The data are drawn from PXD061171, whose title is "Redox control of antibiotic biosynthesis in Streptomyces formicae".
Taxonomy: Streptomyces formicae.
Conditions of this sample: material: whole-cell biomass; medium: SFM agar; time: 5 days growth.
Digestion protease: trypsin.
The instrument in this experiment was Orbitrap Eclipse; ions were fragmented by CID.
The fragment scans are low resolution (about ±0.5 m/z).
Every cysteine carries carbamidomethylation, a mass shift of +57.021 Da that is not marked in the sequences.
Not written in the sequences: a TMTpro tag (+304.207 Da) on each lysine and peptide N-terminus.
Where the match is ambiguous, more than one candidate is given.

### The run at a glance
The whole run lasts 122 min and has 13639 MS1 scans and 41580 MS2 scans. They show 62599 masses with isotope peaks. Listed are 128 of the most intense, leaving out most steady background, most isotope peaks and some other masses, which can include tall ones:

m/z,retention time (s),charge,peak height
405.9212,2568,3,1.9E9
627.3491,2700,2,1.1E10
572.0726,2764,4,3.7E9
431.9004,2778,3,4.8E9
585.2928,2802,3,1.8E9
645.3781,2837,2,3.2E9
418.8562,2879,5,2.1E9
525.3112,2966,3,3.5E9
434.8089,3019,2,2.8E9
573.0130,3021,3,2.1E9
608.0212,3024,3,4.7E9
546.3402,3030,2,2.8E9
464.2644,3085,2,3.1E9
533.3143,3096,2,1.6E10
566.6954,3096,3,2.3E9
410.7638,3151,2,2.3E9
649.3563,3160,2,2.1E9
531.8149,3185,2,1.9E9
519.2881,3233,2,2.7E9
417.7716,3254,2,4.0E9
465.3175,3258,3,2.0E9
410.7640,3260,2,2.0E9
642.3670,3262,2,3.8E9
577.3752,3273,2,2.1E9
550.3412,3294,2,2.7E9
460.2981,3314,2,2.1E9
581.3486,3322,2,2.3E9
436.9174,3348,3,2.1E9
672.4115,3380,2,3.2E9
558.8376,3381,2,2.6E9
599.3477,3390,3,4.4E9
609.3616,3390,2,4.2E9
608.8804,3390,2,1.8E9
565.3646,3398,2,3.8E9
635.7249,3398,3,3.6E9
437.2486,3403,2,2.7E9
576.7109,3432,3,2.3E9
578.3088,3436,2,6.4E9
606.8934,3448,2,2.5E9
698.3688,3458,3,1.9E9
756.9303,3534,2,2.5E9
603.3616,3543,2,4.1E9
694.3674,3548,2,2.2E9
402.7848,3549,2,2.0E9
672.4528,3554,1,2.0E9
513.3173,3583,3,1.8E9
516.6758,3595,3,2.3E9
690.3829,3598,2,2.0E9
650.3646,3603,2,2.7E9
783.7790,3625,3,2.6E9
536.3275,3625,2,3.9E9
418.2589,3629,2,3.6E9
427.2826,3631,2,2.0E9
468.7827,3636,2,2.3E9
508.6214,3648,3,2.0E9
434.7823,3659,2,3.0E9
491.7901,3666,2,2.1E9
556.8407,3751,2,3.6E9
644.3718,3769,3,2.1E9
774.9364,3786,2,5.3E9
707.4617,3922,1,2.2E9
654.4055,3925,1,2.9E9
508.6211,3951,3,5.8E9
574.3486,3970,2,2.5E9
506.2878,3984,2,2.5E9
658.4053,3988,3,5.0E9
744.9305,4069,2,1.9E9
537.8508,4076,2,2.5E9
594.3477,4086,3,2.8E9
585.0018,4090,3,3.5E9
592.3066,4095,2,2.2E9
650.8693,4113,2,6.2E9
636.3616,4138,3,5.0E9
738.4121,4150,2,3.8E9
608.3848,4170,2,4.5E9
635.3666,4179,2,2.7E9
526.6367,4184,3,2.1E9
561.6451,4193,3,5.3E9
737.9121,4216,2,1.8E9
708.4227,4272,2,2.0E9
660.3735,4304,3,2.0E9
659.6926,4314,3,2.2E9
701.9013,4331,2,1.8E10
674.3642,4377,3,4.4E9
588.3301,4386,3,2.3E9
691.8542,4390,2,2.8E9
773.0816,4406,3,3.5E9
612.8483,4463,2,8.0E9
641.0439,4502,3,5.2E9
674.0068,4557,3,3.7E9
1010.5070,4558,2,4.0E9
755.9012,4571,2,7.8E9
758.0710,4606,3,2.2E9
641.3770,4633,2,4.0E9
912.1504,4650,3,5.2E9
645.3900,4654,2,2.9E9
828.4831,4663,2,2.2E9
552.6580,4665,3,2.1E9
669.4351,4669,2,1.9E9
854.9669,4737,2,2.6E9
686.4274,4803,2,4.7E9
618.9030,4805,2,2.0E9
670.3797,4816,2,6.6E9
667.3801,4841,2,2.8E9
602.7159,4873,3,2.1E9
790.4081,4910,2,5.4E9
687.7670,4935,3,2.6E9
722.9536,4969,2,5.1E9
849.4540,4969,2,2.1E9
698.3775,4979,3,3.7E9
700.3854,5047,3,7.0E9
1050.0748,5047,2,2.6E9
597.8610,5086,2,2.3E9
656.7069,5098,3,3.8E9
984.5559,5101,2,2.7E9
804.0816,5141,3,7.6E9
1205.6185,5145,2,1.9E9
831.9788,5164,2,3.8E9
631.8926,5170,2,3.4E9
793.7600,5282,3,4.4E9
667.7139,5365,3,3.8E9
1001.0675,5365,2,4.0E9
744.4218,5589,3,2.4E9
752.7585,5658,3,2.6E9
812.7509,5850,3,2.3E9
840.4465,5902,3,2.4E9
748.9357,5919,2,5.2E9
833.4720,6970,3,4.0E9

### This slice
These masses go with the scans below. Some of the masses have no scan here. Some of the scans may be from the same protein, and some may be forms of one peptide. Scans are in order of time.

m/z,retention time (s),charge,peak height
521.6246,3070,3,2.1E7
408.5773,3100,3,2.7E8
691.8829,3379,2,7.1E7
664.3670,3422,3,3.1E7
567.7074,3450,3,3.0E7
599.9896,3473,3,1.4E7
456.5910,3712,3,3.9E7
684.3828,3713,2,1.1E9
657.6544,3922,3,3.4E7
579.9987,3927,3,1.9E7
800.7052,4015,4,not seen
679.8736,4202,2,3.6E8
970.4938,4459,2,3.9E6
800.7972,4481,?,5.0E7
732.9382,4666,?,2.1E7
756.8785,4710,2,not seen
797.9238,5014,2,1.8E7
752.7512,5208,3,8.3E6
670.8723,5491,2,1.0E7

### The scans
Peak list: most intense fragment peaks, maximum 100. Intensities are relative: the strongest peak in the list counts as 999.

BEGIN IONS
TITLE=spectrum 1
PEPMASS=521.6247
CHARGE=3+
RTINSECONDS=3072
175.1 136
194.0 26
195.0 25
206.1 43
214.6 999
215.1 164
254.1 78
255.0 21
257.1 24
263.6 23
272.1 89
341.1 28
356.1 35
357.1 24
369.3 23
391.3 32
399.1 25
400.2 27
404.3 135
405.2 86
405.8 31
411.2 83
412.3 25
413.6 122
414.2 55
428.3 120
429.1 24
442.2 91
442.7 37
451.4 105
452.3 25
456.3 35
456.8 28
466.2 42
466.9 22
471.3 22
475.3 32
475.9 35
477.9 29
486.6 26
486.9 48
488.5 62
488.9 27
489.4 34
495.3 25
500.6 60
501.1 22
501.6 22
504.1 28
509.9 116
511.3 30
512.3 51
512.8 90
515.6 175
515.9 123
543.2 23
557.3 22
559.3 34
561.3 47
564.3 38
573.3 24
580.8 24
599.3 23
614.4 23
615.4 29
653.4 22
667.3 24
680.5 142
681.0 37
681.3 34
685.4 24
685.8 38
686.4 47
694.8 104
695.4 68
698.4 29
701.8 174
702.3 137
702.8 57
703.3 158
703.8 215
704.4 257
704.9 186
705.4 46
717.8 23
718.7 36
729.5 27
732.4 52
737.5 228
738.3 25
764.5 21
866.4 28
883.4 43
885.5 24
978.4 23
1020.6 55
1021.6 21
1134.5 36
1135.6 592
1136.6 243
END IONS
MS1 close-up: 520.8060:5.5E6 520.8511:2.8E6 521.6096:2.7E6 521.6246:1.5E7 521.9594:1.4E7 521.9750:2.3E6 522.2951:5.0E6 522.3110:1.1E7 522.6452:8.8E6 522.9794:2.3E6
Best match: VIYGPGEDPRR
Conf.: 0.99
Peak labels: 175.1: y1 | 428.3: y3 | 214.6: y3++ | 543.2: y4 | 272.1: y4++ | 413.6: y7++ | 883.4: y8 | 442.2: y8++ | 404.3: b1 | 680.5: b3 | 737.5: b4 | 1020.6: b7 | 1135.6: b8 | 694.8: b10++ | 411.2: y3-NH3 | 515.9: p-H2O+++ | 412.3: y3-NH3 iso1 | 429.1: y3 iso1 | 738.3: b4 iso1 | 1021.6: b7 iso1 | 1136.6: b8 iso1

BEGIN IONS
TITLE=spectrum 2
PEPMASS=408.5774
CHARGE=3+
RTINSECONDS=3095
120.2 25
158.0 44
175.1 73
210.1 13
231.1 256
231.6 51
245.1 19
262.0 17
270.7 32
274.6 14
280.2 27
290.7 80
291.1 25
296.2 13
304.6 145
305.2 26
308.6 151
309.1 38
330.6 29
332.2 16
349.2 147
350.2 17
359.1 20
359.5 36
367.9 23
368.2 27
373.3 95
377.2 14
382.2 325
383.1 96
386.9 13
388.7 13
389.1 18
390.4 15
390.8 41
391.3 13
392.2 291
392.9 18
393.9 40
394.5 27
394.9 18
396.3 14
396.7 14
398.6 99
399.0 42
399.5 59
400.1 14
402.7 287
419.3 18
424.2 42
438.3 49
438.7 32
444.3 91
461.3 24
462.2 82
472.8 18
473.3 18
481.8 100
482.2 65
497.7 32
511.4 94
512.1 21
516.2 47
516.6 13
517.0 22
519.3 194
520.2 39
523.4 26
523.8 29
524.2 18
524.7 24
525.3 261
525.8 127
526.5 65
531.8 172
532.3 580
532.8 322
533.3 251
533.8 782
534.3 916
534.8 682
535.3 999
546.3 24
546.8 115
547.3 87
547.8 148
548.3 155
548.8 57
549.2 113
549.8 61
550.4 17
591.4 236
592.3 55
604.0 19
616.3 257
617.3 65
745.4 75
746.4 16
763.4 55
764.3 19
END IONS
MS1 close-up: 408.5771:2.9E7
Best match: RFPGISSR
Conf.: 0.99
Peak labels: 349.2: y3 | 462.2: y4 | 519.3: y5 | 616.3: y6 | 308.6: y6++ | 763.4: y7 | 461.3: b1 | 231.1: b1++ | 304.6: b2++ | 438.3: b5++ | 481.8: b6++ | 525.3: b7++ | 591.4: b2-NH3 | 382.2: y7++ or b4++ | 402.7: p-H2O+++ | 120.2: imm F | 350.2: y3 iso1 | 520.2: y5 iso1 | 592.3: b2-NH3 iso1 | 617.3: y6 iso1 | 764.3: y7 iso1

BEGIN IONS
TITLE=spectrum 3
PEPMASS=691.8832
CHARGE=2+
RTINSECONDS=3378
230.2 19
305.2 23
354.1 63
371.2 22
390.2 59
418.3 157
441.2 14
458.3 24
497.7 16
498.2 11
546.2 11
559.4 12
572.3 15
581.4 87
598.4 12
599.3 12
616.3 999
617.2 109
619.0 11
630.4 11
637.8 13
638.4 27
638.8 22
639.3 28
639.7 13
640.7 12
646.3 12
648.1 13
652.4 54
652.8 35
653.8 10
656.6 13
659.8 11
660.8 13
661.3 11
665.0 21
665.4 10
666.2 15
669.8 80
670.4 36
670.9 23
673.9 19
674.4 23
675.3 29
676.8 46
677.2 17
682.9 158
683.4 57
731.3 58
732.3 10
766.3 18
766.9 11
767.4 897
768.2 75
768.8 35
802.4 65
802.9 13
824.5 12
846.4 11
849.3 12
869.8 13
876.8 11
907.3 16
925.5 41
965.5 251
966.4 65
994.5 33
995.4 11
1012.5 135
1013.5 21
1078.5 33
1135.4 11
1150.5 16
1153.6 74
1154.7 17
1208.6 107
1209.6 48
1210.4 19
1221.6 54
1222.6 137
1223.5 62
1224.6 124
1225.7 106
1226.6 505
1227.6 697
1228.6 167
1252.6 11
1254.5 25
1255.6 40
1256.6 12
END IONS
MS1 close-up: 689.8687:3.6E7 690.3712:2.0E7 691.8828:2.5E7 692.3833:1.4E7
Best match: LYADGTSPVR
Conf.: 0.99
Peak labels: 371.2: y3 | 458.3: y4 | 616.3: y6 | 731.3: y7 | 802.4: y8 | 965.5: y9 | 418.3: b1 | 581.4: b2 | 652.4: b3 | 767.4: b4 | 925.5: b6 | 1012.5: b7 | 1208.6: b9 | 354.1: y3-NH3 | 994.5: b7-H2O | 390.2: a1 | 682.9: p-H2O++ | 617.2: y6 iso1 | 732.3: y7 iso1 | 966.4: y9 iso1 | 995.4: b7-H2O iso1 | 1013.5: b7 iso1 | 1209.6: b9 iso1

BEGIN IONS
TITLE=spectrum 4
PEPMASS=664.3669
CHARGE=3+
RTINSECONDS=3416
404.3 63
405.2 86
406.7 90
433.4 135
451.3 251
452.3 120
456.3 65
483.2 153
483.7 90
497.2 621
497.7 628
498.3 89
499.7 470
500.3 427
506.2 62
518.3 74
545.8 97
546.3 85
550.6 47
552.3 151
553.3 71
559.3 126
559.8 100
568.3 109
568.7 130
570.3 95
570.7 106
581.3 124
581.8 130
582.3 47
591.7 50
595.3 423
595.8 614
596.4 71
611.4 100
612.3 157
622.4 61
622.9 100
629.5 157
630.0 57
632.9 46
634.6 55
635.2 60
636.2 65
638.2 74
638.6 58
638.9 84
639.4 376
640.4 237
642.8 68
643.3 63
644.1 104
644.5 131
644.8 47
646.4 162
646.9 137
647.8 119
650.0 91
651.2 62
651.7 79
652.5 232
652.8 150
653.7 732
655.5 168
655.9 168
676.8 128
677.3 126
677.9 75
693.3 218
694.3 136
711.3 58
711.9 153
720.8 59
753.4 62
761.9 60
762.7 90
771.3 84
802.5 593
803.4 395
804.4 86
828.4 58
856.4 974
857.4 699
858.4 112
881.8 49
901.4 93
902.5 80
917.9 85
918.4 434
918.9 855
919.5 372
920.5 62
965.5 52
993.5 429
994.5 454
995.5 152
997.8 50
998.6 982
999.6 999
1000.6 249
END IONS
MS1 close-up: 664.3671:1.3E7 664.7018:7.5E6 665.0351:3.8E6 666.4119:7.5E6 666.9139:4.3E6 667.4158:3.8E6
Best match: GAPYYHPVYSTK
Conf.: 0.99
Peak labels: 451.3: y1 | 552.3: y2 | 639.4: y3 | 802.5: y4 | 998.6: y6 | 499.7: y6++ | 568.3: y7++ | 650.0: y8++ | 693.3: b4 | 856.4: b5 | 993.5: b6 | 497.7: b6++ | 545.8: b7++ | 595.8: b8++ | 676.8: b9++ | 622.4: y3-NH3 | 405.2: a2 | 433.4: b2 or y1-H2O | 553.3: y2 iso1 | 803.4: y4 iso1

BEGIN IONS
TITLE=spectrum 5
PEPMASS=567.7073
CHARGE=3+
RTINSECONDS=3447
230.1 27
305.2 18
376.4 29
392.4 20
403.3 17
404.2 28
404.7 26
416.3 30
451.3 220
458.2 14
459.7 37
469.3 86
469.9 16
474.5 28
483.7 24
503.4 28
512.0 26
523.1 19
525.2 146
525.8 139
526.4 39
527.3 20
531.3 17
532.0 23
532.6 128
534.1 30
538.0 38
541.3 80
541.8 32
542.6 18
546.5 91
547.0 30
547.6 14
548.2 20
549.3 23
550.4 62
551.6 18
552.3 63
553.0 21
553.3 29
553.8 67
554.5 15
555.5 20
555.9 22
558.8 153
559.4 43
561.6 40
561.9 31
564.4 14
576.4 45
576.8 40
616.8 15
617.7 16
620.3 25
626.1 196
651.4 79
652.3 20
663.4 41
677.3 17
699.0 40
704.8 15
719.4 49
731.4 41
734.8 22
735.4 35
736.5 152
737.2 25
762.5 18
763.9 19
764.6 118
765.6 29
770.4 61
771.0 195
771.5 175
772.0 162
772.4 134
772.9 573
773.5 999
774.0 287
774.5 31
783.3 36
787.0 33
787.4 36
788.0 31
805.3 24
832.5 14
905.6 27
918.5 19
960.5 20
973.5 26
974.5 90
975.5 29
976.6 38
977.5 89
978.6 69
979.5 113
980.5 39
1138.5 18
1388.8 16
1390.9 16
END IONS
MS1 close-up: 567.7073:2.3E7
Best match: AKELTVK
Conf.: 0.90
Peak labels: 451.3: y1 | 550.4: y2 | 651.4: y3 | 764.6: y4 | 663.4: y6++ | 376.4: b1 | 469.3: b3++ | 525.8: b4++ | 576.4: b5++ | 626.1: b6++ | 652.3: y3 iso1 | 765.6: y4 iso1

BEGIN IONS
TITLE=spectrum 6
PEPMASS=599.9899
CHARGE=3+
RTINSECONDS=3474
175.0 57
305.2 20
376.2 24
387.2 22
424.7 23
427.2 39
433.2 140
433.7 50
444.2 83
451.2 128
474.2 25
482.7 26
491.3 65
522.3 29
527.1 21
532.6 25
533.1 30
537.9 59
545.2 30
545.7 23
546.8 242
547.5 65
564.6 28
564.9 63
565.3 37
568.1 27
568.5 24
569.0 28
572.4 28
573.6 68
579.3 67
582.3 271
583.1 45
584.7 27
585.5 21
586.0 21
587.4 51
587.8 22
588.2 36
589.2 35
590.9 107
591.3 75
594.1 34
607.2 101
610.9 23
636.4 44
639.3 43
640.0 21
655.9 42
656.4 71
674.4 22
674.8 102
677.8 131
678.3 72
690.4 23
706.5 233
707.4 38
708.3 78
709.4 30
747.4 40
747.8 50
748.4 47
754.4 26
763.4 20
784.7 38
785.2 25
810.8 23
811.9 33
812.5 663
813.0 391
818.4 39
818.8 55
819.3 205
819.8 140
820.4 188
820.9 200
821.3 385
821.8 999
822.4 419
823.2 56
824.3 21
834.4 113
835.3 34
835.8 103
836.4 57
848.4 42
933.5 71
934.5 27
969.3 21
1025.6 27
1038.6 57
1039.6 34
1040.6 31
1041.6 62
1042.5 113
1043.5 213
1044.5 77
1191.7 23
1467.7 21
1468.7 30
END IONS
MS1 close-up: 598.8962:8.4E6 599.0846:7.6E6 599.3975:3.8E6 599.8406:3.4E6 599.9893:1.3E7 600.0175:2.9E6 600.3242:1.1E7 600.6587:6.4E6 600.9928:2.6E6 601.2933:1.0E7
Best match: QRFEVQVYGPDR
Conf.: 0.99
Peak labels: 175.0: y1 | 387.2: y3 | 444.2: y4 | 607.2: y5 | 834.4: y7 | 933.5: y8 | 433.2: b1 | 546.8: b6++ | 1191.7: b7 | 677.8: b8++ | 706.5: b9++ | 812.5: b11++ | 427.2: y4-NH3 | 572.4: b2-NH3 | 848.4: b4-NH3 | 674.8: y11-NH3++ or y11-H2O++ | 835.3: y7 iso1 | 934.5: y8 iso1

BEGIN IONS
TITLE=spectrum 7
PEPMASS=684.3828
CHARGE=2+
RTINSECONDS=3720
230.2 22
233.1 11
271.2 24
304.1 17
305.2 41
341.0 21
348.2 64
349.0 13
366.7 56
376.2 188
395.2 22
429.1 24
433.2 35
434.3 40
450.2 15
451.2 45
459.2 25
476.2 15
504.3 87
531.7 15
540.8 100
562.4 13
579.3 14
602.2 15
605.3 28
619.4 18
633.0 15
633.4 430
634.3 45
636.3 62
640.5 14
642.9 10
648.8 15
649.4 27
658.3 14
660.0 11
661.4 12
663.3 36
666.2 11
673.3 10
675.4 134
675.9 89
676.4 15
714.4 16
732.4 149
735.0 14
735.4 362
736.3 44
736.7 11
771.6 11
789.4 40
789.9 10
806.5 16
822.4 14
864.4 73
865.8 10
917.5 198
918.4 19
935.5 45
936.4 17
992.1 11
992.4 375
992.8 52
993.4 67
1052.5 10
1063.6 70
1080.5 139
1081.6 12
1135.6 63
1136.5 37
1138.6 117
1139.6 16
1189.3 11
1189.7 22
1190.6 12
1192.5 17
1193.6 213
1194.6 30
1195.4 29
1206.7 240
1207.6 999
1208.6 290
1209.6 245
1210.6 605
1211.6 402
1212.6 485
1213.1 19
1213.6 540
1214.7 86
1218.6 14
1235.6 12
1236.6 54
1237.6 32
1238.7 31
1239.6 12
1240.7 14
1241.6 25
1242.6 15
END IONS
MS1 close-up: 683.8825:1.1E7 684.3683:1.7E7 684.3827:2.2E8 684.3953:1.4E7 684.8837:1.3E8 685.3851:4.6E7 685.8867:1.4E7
Best match: AGAEVGQYLR
Conf.: 0.99
Peak labels: 451.2: y3 | 636.3: y5 | 735.4: y6 | 864.4: y7 | 935.5: y8 | 992.4: y9 | 376.2: b1 | 504.3: b3 | 633.4: b4 | 732.4: b5 | 789.4: b6 | 917.5: b7 | 1080.5: b8 | 1193.6: b9 | 271.2: y2-NH3 | 434.3: y3-NH3 | 1063.6: b8-NH3 | 348.2: a1 | 605.3: a4 | 675.4: p-H2O++ | 634.3: b4 iso1 | 736.3: y6 iso1 | 936.4: y8 iso1 | 1081.6: b8 iso1 | 1194.6: b9 iso1

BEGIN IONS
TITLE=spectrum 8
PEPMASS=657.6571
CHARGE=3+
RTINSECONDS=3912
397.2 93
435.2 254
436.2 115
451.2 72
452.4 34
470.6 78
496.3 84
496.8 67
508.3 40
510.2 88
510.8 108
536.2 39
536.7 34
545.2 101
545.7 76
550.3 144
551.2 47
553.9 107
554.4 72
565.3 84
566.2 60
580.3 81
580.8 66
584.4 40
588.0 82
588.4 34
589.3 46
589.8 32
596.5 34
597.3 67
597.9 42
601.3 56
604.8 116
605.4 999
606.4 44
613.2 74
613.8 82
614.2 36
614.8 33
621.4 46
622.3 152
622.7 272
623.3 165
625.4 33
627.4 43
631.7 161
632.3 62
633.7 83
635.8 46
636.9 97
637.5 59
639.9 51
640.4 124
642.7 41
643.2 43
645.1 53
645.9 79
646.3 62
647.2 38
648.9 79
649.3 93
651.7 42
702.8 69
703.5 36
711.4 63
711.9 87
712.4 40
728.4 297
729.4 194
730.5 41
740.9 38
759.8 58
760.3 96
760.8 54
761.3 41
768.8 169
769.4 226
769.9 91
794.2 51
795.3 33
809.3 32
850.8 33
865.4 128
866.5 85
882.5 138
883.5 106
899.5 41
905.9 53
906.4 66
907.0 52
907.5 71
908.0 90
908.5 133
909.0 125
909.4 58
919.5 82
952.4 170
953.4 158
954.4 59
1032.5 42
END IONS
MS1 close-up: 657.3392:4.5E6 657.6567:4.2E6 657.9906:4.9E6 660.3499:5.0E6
Best match: FLYPGHSAEDDYPR
Conf.: 0.99
Peak labels: 435.2: y3 | 550.3: y4 | 865.4: y7 | 952.4: y8 | 545.2: y9++ | 622.7: y11++ | 728.4: b3 | 882.5: b5 | 510.2: b6++ | 553.9: b7++ | 769.4: b11++ | 580.3: b8-H2O++ | 551.2: y4 iso1 | 866.5: y7 iso1

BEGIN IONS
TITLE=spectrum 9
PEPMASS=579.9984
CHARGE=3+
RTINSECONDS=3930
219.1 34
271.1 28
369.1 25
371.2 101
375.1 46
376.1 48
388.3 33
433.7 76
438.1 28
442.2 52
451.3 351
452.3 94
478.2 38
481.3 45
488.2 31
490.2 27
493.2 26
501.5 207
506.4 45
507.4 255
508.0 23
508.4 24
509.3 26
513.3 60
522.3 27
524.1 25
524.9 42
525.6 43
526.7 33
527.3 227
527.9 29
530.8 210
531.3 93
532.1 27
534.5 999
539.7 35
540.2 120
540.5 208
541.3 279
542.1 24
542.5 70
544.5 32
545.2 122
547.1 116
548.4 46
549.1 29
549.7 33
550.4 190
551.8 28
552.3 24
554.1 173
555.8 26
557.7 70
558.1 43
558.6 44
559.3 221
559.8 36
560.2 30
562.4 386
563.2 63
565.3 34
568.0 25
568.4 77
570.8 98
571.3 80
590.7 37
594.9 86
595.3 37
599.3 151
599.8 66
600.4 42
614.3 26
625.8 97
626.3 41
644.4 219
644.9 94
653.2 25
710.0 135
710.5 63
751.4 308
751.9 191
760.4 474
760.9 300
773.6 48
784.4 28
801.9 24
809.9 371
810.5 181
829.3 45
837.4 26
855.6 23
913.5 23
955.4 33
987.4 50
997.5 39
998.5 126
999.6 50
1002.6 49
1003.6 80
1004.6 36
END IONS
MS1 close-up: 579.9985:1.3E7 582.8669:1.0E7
Best match: HVPLDLRDPATVT
Conf.: 0.99
Peak labels: 219.1: y2 | 488.2: y5 | 987.4: y9 | 599.3: y11++ | 442.2: b1 | 541.3: b2 | 751.4: b4 | 625.8: b8++ | 710.0: b10++ | 760.4: b11++ | 507.4: b11+++ | 809.9: b12++ | 540.5: b12+++ | 371.2: y7-H2O++ | 513.3: a2

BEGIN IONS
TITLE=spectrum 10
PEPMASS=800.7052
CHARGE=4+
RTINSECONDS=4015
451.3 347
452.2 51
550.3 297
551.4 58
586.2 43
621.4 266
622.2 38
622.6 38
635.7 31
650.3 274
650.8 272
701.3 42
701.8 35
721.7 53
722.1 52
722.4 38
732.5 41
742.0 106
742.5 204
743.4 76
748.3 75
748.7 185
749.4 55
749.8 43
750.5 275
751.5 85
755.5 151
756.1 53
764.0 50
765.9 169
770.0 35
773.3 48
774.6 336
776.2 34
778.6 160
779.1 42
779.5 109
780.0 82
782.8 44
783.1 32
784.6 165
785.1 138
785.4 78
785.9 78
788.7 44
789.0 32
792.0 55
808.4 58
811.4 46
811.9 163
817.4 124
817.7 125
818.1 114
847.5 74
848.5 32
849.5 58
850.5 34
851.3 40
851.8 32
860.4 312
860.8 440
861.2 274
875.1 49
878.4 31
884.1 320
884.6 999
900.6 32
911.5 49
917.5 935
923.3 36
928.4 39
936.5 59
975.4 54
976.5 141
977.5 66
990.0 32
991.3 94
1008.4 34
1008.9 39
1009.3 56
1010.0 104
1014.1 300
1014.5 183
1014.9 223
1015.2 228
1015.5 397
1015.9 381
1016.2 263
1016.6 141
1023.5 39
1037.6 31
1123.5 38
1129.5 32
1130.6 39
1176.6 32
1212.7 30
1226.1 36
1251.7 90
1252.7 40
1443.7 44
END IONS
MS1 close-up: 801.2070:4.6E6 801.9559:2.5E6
Best match: LVNSEEPGRDKDTLTSVEAVK
Conf.: 0.98
Peak labels: 451.3: y1 | 550.3: y2 | 621.4: y3 | 750.5: y4 | 849.5: y5 | 936.5: y6 | 1037.6: y7 | 1251.7: y9 | 847.5: b5 | 976.5: b6 | 1130.6: b8 | 917.5: b11++ | 650.3: b12+++ | 755.5: b15+++ | 784.6: b16+++ | 817.7: b17+++ | 860.8: b18+++ | 884.6: b19+++ | 732.5: y4-H2O | 452.2: y1 iso1 | 551.4: y2 iso1 | 751.5: y4 iso1 | 848.5: b5 iso1 | 850.5: y5 iso1 | 977.5: b6 iso1 | 1252.7: y9 iso1

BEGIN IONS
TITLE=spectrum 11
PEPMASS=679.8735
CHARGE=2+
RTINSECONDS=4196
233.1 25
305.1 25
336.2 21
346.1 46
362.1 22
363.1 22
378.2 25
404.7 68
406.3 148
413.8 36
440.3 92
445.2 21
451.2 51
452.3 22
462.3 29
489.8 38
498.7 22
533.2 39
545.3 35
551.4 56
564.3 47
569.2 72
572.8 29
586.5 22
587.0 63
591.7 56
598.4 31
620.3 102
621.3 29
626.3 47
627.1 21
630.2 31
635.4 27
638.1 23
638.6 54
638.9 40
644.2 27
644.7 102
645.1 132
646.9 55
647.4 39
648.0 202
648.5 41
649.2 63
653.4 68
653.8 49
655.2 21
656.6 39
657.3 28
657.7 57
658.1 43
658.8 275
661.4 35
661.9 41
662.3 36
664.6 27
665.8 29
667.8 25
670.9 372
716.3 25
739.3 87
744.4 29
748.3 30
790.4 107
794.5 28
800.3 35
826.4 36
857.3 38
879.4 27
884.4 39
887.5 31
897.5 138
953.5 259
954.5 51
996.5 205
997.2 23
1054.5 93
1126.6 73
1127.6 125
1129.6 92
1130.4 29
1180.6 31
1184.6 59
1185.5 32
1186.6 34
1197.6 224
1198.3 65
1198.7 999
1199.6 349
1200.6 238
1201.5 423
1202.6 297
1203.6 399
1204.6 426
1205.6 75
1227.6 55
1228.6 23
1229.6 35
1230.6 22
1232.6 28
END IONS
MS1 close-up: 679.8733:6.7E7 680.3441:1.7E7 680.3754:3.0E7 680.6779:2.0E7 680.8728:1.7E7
Best match: TYGLSAVMGR
Conf.: 0.99
Peak labels: 363.1: y3 | 462.3: y4 | 533.2: y5 | 620.3: y6 | 790.4: y8 | 953.5: y9 | 406.3: b1 | 569.2: b2 | 626.3: b3 | 739.3: b4 | 826.4: b5 | 897.5: b6 | 996.5: b7 | 1127.6: b8 | 1184.6: b9 | 346.1: y3-NH3 | 445.2: y4-NH3 | 716.3: y7-NH3 | 551.4: b2-H2O | 879.4: b6-H2O | 378.2: a1 | 598.4: a3 | 670.9: p-H2O++ | 621.3: y6 iso1 | 627.1: b3 iso1 | 954.5: y9 iso1 | 1185.5: b9 iso1

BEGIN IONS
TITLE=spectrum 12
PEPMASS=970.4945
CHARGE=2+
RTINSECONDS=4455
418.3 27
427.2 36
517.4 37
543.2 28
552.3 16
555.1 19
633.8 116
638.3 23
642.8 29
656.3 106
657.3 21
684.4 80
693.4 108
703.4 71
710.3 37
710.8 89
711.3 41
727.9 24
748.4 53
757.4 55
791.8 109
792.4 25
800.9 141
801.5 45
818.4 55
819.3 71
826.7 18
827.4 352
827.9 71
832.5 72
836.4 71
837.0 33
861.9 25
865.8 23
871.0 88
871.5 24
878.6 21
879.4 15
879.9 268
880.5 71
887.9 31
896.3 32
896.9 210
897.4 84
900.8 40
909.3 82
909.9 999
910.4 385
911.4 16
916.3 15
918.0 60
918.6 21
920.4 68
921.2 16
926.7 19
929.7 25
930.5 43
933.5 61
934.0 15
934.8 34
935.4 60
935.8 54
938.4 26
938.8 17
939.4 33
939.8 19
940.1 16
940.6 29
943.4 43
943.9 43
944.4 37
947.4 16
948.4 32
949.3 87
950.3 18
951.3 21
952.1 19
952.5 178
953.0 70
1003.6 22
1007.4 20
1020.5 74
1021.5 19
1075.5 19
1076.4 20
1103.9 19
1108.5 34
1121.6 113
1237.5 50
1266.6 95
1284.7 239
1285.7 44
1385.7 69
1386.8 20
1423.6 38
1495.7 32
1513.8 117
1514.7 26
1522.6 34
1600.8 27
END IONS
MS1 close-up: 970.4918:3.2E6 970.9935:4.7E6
Best match: IVSVETSTYTQSASY
Conf.: 0.99
Peak labels: 427.2: y4 | 656.3: y6 | 819.3: y7 | 920.4: y8 | 1108.5: y10 | 1237.5: y11 | 1423.6: y13 | 1522.6: y14 | 418.3: b1 | 517.4: b2 | 703.4: b4 | 832.5: b5 | 933.5: b6 | 1020.5: b7 | 1121.6: b8 | 1284.7: b9 | 1385.7: b10 | 1513.8: b11 | 1600.8: b12 | 638.3: y6-H2O | 1266.6: b9-H2O | 1495.7: b11-H2O | 657.3: y6 iso1 | 921.2: y8 iso1 | 1021.5: b7 iso1 | 1285.7: b9 iso1 | 1386.8: b10 iso1 | 1514.7: b11 iso1

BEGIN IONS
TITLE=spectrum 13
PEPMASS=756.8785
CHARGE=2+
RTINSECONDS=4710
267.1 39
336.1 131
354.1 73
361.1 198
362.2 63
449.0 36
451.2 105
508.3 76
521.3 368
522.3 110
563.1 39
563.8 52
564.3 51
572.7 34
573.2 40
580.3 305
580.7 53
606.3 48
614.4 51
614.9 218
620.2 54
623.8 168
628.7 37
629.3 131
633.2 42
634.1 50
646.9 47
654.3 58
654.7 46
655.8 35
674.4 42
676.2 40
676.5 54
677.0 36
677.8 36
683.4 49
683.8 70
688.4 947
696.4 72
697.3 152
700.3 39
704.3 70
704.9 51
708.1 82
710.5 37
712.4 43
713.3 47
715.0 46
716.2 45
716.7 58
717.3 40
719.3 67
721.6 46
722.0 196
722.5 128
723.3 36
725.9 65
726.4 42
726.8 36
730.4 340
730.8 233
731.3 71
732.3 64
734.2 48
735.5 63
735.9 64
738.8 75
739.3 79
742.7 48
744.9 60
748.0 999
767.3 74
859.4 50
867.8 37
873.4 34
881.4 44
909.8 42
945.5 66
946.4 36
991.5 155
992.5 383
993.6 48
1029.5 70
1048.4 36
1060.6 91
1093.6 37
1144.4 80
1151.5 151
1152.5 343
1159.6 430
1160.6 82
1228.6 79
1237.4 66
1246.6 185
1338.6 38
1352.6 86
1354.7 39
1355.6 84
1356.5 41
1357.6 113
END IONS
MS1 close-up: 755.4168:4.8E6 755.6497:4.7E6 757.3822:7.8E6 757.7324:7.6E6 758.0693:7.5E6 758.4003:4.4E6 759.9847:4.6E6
Best match: VYSYGADVSFT
Conf.: 0.99
Peak labels: 267.1: y2 | 354.1: y3 | 696.4: y7 | 859.4: y8 | 654.3: b3 | 945.5: b6 | 1060.6: b7 | 1159.6: b8 | 1246.6: b9 | 336.1: y3-H2O | 1228.6: b9-H2O | 748.0: p-H2O++ | 1160.6: b8 iso1

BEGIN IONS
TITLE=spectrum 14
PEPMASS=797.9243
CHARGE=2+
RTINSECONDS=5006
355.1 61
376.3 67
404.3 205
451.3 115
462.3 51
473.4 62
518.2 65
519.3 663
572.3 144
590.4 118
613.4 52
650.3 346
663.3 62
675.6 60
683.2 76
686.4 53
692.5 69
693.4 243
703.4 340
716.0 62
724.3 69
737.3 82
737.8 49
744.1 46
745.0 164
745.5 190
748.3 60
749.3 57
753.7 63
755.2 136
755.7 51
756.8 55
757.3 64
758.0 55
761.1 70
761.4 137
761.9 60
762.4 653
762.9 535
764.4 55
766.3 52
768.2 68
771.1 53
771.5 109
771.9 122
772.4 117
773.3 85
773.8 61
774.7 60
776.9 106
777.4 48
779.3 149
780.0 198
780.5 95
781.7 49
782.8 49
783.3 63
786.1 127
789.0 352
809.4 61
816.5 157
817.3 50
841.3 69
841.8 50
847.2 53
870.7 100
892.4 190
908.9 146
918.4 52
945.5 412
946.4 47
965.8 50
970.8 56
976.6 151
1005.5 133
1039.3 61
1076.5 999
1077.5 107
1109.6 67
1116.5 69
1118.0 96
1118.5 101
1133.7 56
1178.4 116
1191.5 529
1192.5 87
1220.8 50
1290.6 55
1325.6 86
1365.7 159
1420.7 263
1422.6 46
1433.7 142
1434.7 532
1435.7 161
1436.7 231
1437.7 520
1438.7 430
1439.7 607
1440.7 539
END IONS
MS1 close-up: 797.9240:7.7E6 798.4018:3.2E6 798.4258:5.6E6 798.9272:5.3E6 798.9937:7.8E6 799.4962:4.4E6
Best match: VDALLEMGSAER
Conf.: 0.99
Peak labels: 462.3: y4 | 650.3: y6 | 779.3: y7 | 892.4: y8 | 1005.5: y9 | 1076.5: y10 | 1191.5: y11 | 404.3: b1 | 590.4: b3 | 703.4: b4 | 816.5: b5 | 945.5: b6 | 1133.7: b8 | 1220.8: b9 | 1420.7: b11 | 572.3: b3-H2O | 376.3: a1 | 519.3: b2 or y5 | 789.0: p-H2O++ | 946.4: b6 iso1 | 1077.5: y10 iso1 | 1192.5: y11 iso1

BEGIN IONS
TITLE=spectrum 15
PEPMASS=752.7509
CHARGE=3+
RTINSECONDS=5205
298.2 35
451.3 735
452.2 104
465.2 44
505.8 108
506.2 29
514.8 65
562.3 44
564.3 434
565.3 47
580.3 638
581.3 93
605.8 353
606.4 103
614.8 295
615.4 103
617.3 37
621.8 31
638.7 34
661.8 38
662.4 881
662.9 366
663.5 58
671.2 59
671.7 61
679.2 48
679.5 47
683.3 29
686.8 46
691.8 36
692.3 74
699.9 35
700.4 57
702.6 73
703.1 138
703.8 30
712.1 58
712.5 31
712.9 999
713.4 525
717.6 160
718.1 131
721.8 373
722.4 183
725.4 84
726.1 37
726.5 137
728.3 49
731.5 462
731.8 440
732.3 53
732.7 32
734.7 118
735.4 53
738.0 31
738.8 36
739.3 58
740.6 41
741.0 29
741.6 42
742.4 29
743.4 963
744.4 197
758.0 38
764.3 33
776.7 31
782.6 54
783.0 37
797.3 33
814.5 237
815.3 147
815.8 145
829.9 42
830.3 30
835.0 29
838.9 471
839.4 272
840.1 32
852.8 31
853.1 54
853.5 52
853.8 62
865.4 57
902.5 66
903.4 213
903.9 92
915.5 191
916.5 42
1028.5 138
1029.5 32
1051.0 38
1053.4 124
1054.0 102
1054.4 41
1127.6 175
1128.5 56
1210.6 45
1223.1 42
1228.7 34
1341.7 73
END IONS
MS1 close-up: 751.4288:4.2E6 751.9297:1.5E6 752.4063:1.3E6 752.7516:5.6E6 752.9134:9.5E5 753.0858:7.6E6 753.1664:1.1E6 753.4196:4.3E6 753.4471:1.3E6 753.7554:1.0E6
Best match: GPGTFTYVTLTAYEK
Conf.: 0.99
Peak labels: 451.3: y1 | 580.3: y2 | 743.4: y3 | 814.5: y4 | 915.5: y5 | 617.3: b4 | 764.3: b5 | 865.4: b6 | 1127.6: b8 | 564.3: b8++ | 1341.7: b10 | 721.8: b11++ | 838.9: b13++ | 903.4: b14++ | 725.4: y3-H2O | 505.8: b7-H2O++ | 662.4: b10-H2O++ | 712.9: b11-H2O++ | 605.8: b9-H2O++ or y8-H2O++ | 614.8: y8++ or b9++ | 1028.5: b7 or y6 | 452.2: y1 iso1 | 581.3: y2 iso1 | 744.4: y3 iso1 | 815.3: y4 iso1 | 916.5: y5 iso1 | 1128.5: b8 iso1

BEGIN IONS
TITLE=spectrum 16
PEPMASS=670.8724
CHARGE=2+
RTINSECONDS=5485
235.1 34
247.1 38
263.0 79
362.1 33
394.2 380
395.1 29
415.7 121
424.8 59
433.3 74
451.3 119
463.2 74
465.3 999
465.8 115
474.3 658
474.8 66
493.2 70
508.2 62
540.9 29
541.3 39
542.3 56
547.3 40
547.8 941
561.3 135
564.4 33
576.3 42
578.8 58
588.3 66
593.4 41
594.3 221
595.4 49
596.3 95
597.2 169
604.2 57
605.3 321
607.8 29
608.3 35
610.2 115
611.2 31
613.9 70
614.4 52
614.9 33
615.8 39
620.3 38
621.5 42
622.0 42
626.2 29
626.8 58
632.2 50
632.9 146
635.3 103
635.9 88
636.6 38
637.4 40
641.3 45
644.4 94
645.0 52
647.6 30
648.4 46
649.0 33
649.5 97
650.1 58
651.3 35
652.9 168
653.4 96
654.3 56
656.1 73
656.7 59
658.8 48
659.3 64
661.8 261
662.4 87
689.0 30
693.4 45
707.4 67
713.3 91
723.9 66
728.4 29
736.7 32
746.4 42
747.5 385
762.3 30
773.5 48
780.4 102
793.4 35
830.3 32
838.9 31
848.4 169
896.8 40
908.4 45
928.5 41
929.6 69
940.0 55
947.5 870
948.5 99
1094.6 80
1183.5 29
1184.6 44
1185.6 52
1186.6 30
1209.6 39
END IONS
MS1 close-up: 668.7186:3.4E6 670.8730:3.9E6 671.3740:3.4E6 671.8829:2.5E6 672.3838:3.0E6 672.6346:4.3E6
Best match: QGASVTVFDL
Conf.: 0.99
Peak labels: 247.1: y2 | 394.2: y3 | 493.2: y4 | 594.3: y5 | 693.4: y6 | 780.4: y7 | 908.4: y9 | 433.3: b1 | 561.3: b3 | 648.4: b4 | 747.5: b5 | 848.4: b6 | 947.5: b7 | 1094.6: b8 | 1209.6: b9 | 576.3: y5-H2O | 929.6: b7-H2O | 620.3: a4 | 661.8: p-H2O++ | 395.1: y3 iso1 | 595.4: y5 iso1 | 948.5: b7 iso1

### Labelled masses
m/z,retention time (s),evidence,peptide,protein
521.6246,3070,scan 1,VIYGPGEDPRR,UDP-glucose 4-epimerase (A0A291Q2K6)
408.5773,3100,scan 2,RFPGISSR,Zn-dependent protease with chaperone function (A0A291Q7X8)
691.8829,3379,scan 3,LYADGTSPVR,Ig-like domain repeat protein (A0A291QB17)
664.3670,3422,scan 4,GAPYYHPVYSTK,Ig-like domain repeat protein (A0A291QB17)
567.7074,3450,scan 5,AKELTVK,Ig-like domain repeat protein (A0A291QB17)
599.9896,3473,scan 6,QRFEVQVYGPDR,Ig-like domain repeat protein (A0A291QB17)
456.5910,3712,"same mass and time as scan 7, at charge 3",AGAEVGQYLR,UDP-glucose 4-epimerase (A0A291Q2K6)
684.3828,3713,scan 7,AGAEVGQYLR,UDP-glucose 4-epimerase (A0A291Q2K6)
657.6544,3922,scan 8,FLYPGHSAEDDYPR,Decarboxylase (A0A291Q925)
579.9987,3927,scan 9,HVPLDLRDPATVT,UDP-glucose 4-epimerase (A0A291Q2K6)
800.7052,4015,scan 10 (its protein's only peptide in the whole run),LVNSEEPGRDKDTLTSVEAVK,Zinc finger CGNR domain-containing protein (A0A291QFX3) (rests on one peptide)
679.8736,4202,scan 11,TYGLSAVMGR,UDP-glucose 4-epimerase (A0A291Q2K6)
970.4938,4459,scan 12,IVSVETSTYTQSASY,Ig-like domain repeat protein (A0A291QB17)
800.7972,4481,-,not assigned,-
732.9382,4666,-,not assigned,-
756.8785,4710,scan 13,VYSYGADVSFT,Ig-like domain repeat protein (A0A291QB17)
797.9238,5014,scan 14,VDALLEMGSAER,Decarboxylase (A0A291Q925)
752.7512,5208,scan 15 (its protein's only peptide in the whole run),GPGTFTYVTLTAYEK,Lipoprotein (A0A291QDP4) (rests on one peptide)
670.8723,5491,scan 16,QGASVTVFDL,UDP-glucose 4-epimerase (A0A291Q2K6)

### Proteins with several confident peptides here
- Scans 1, 7, 9, 11 and 16: 5 peptides of UDP-glucose 4-epimerase (KY5_0698, A0A291Q2K6). These scans cover residues 42-51, 65-77, 174-183 and 186-206 of its 340 residues.
- Scans 3, 4, 5, 6, 12 and 13: 6 peptides of Ig-like domain repeat protein (KY5_3740, A0A291QB17). These scans cover residues 105-119, 238-249, 365-371, 462-472, 589-600 and 612-621 of its 662 residues.
- Scans 8 and 14: 2 peptides of Decarboxylase (KY5_2967c, A0A291Q925). These scans cover residues 6-19 and 44-55 of its 245 residues.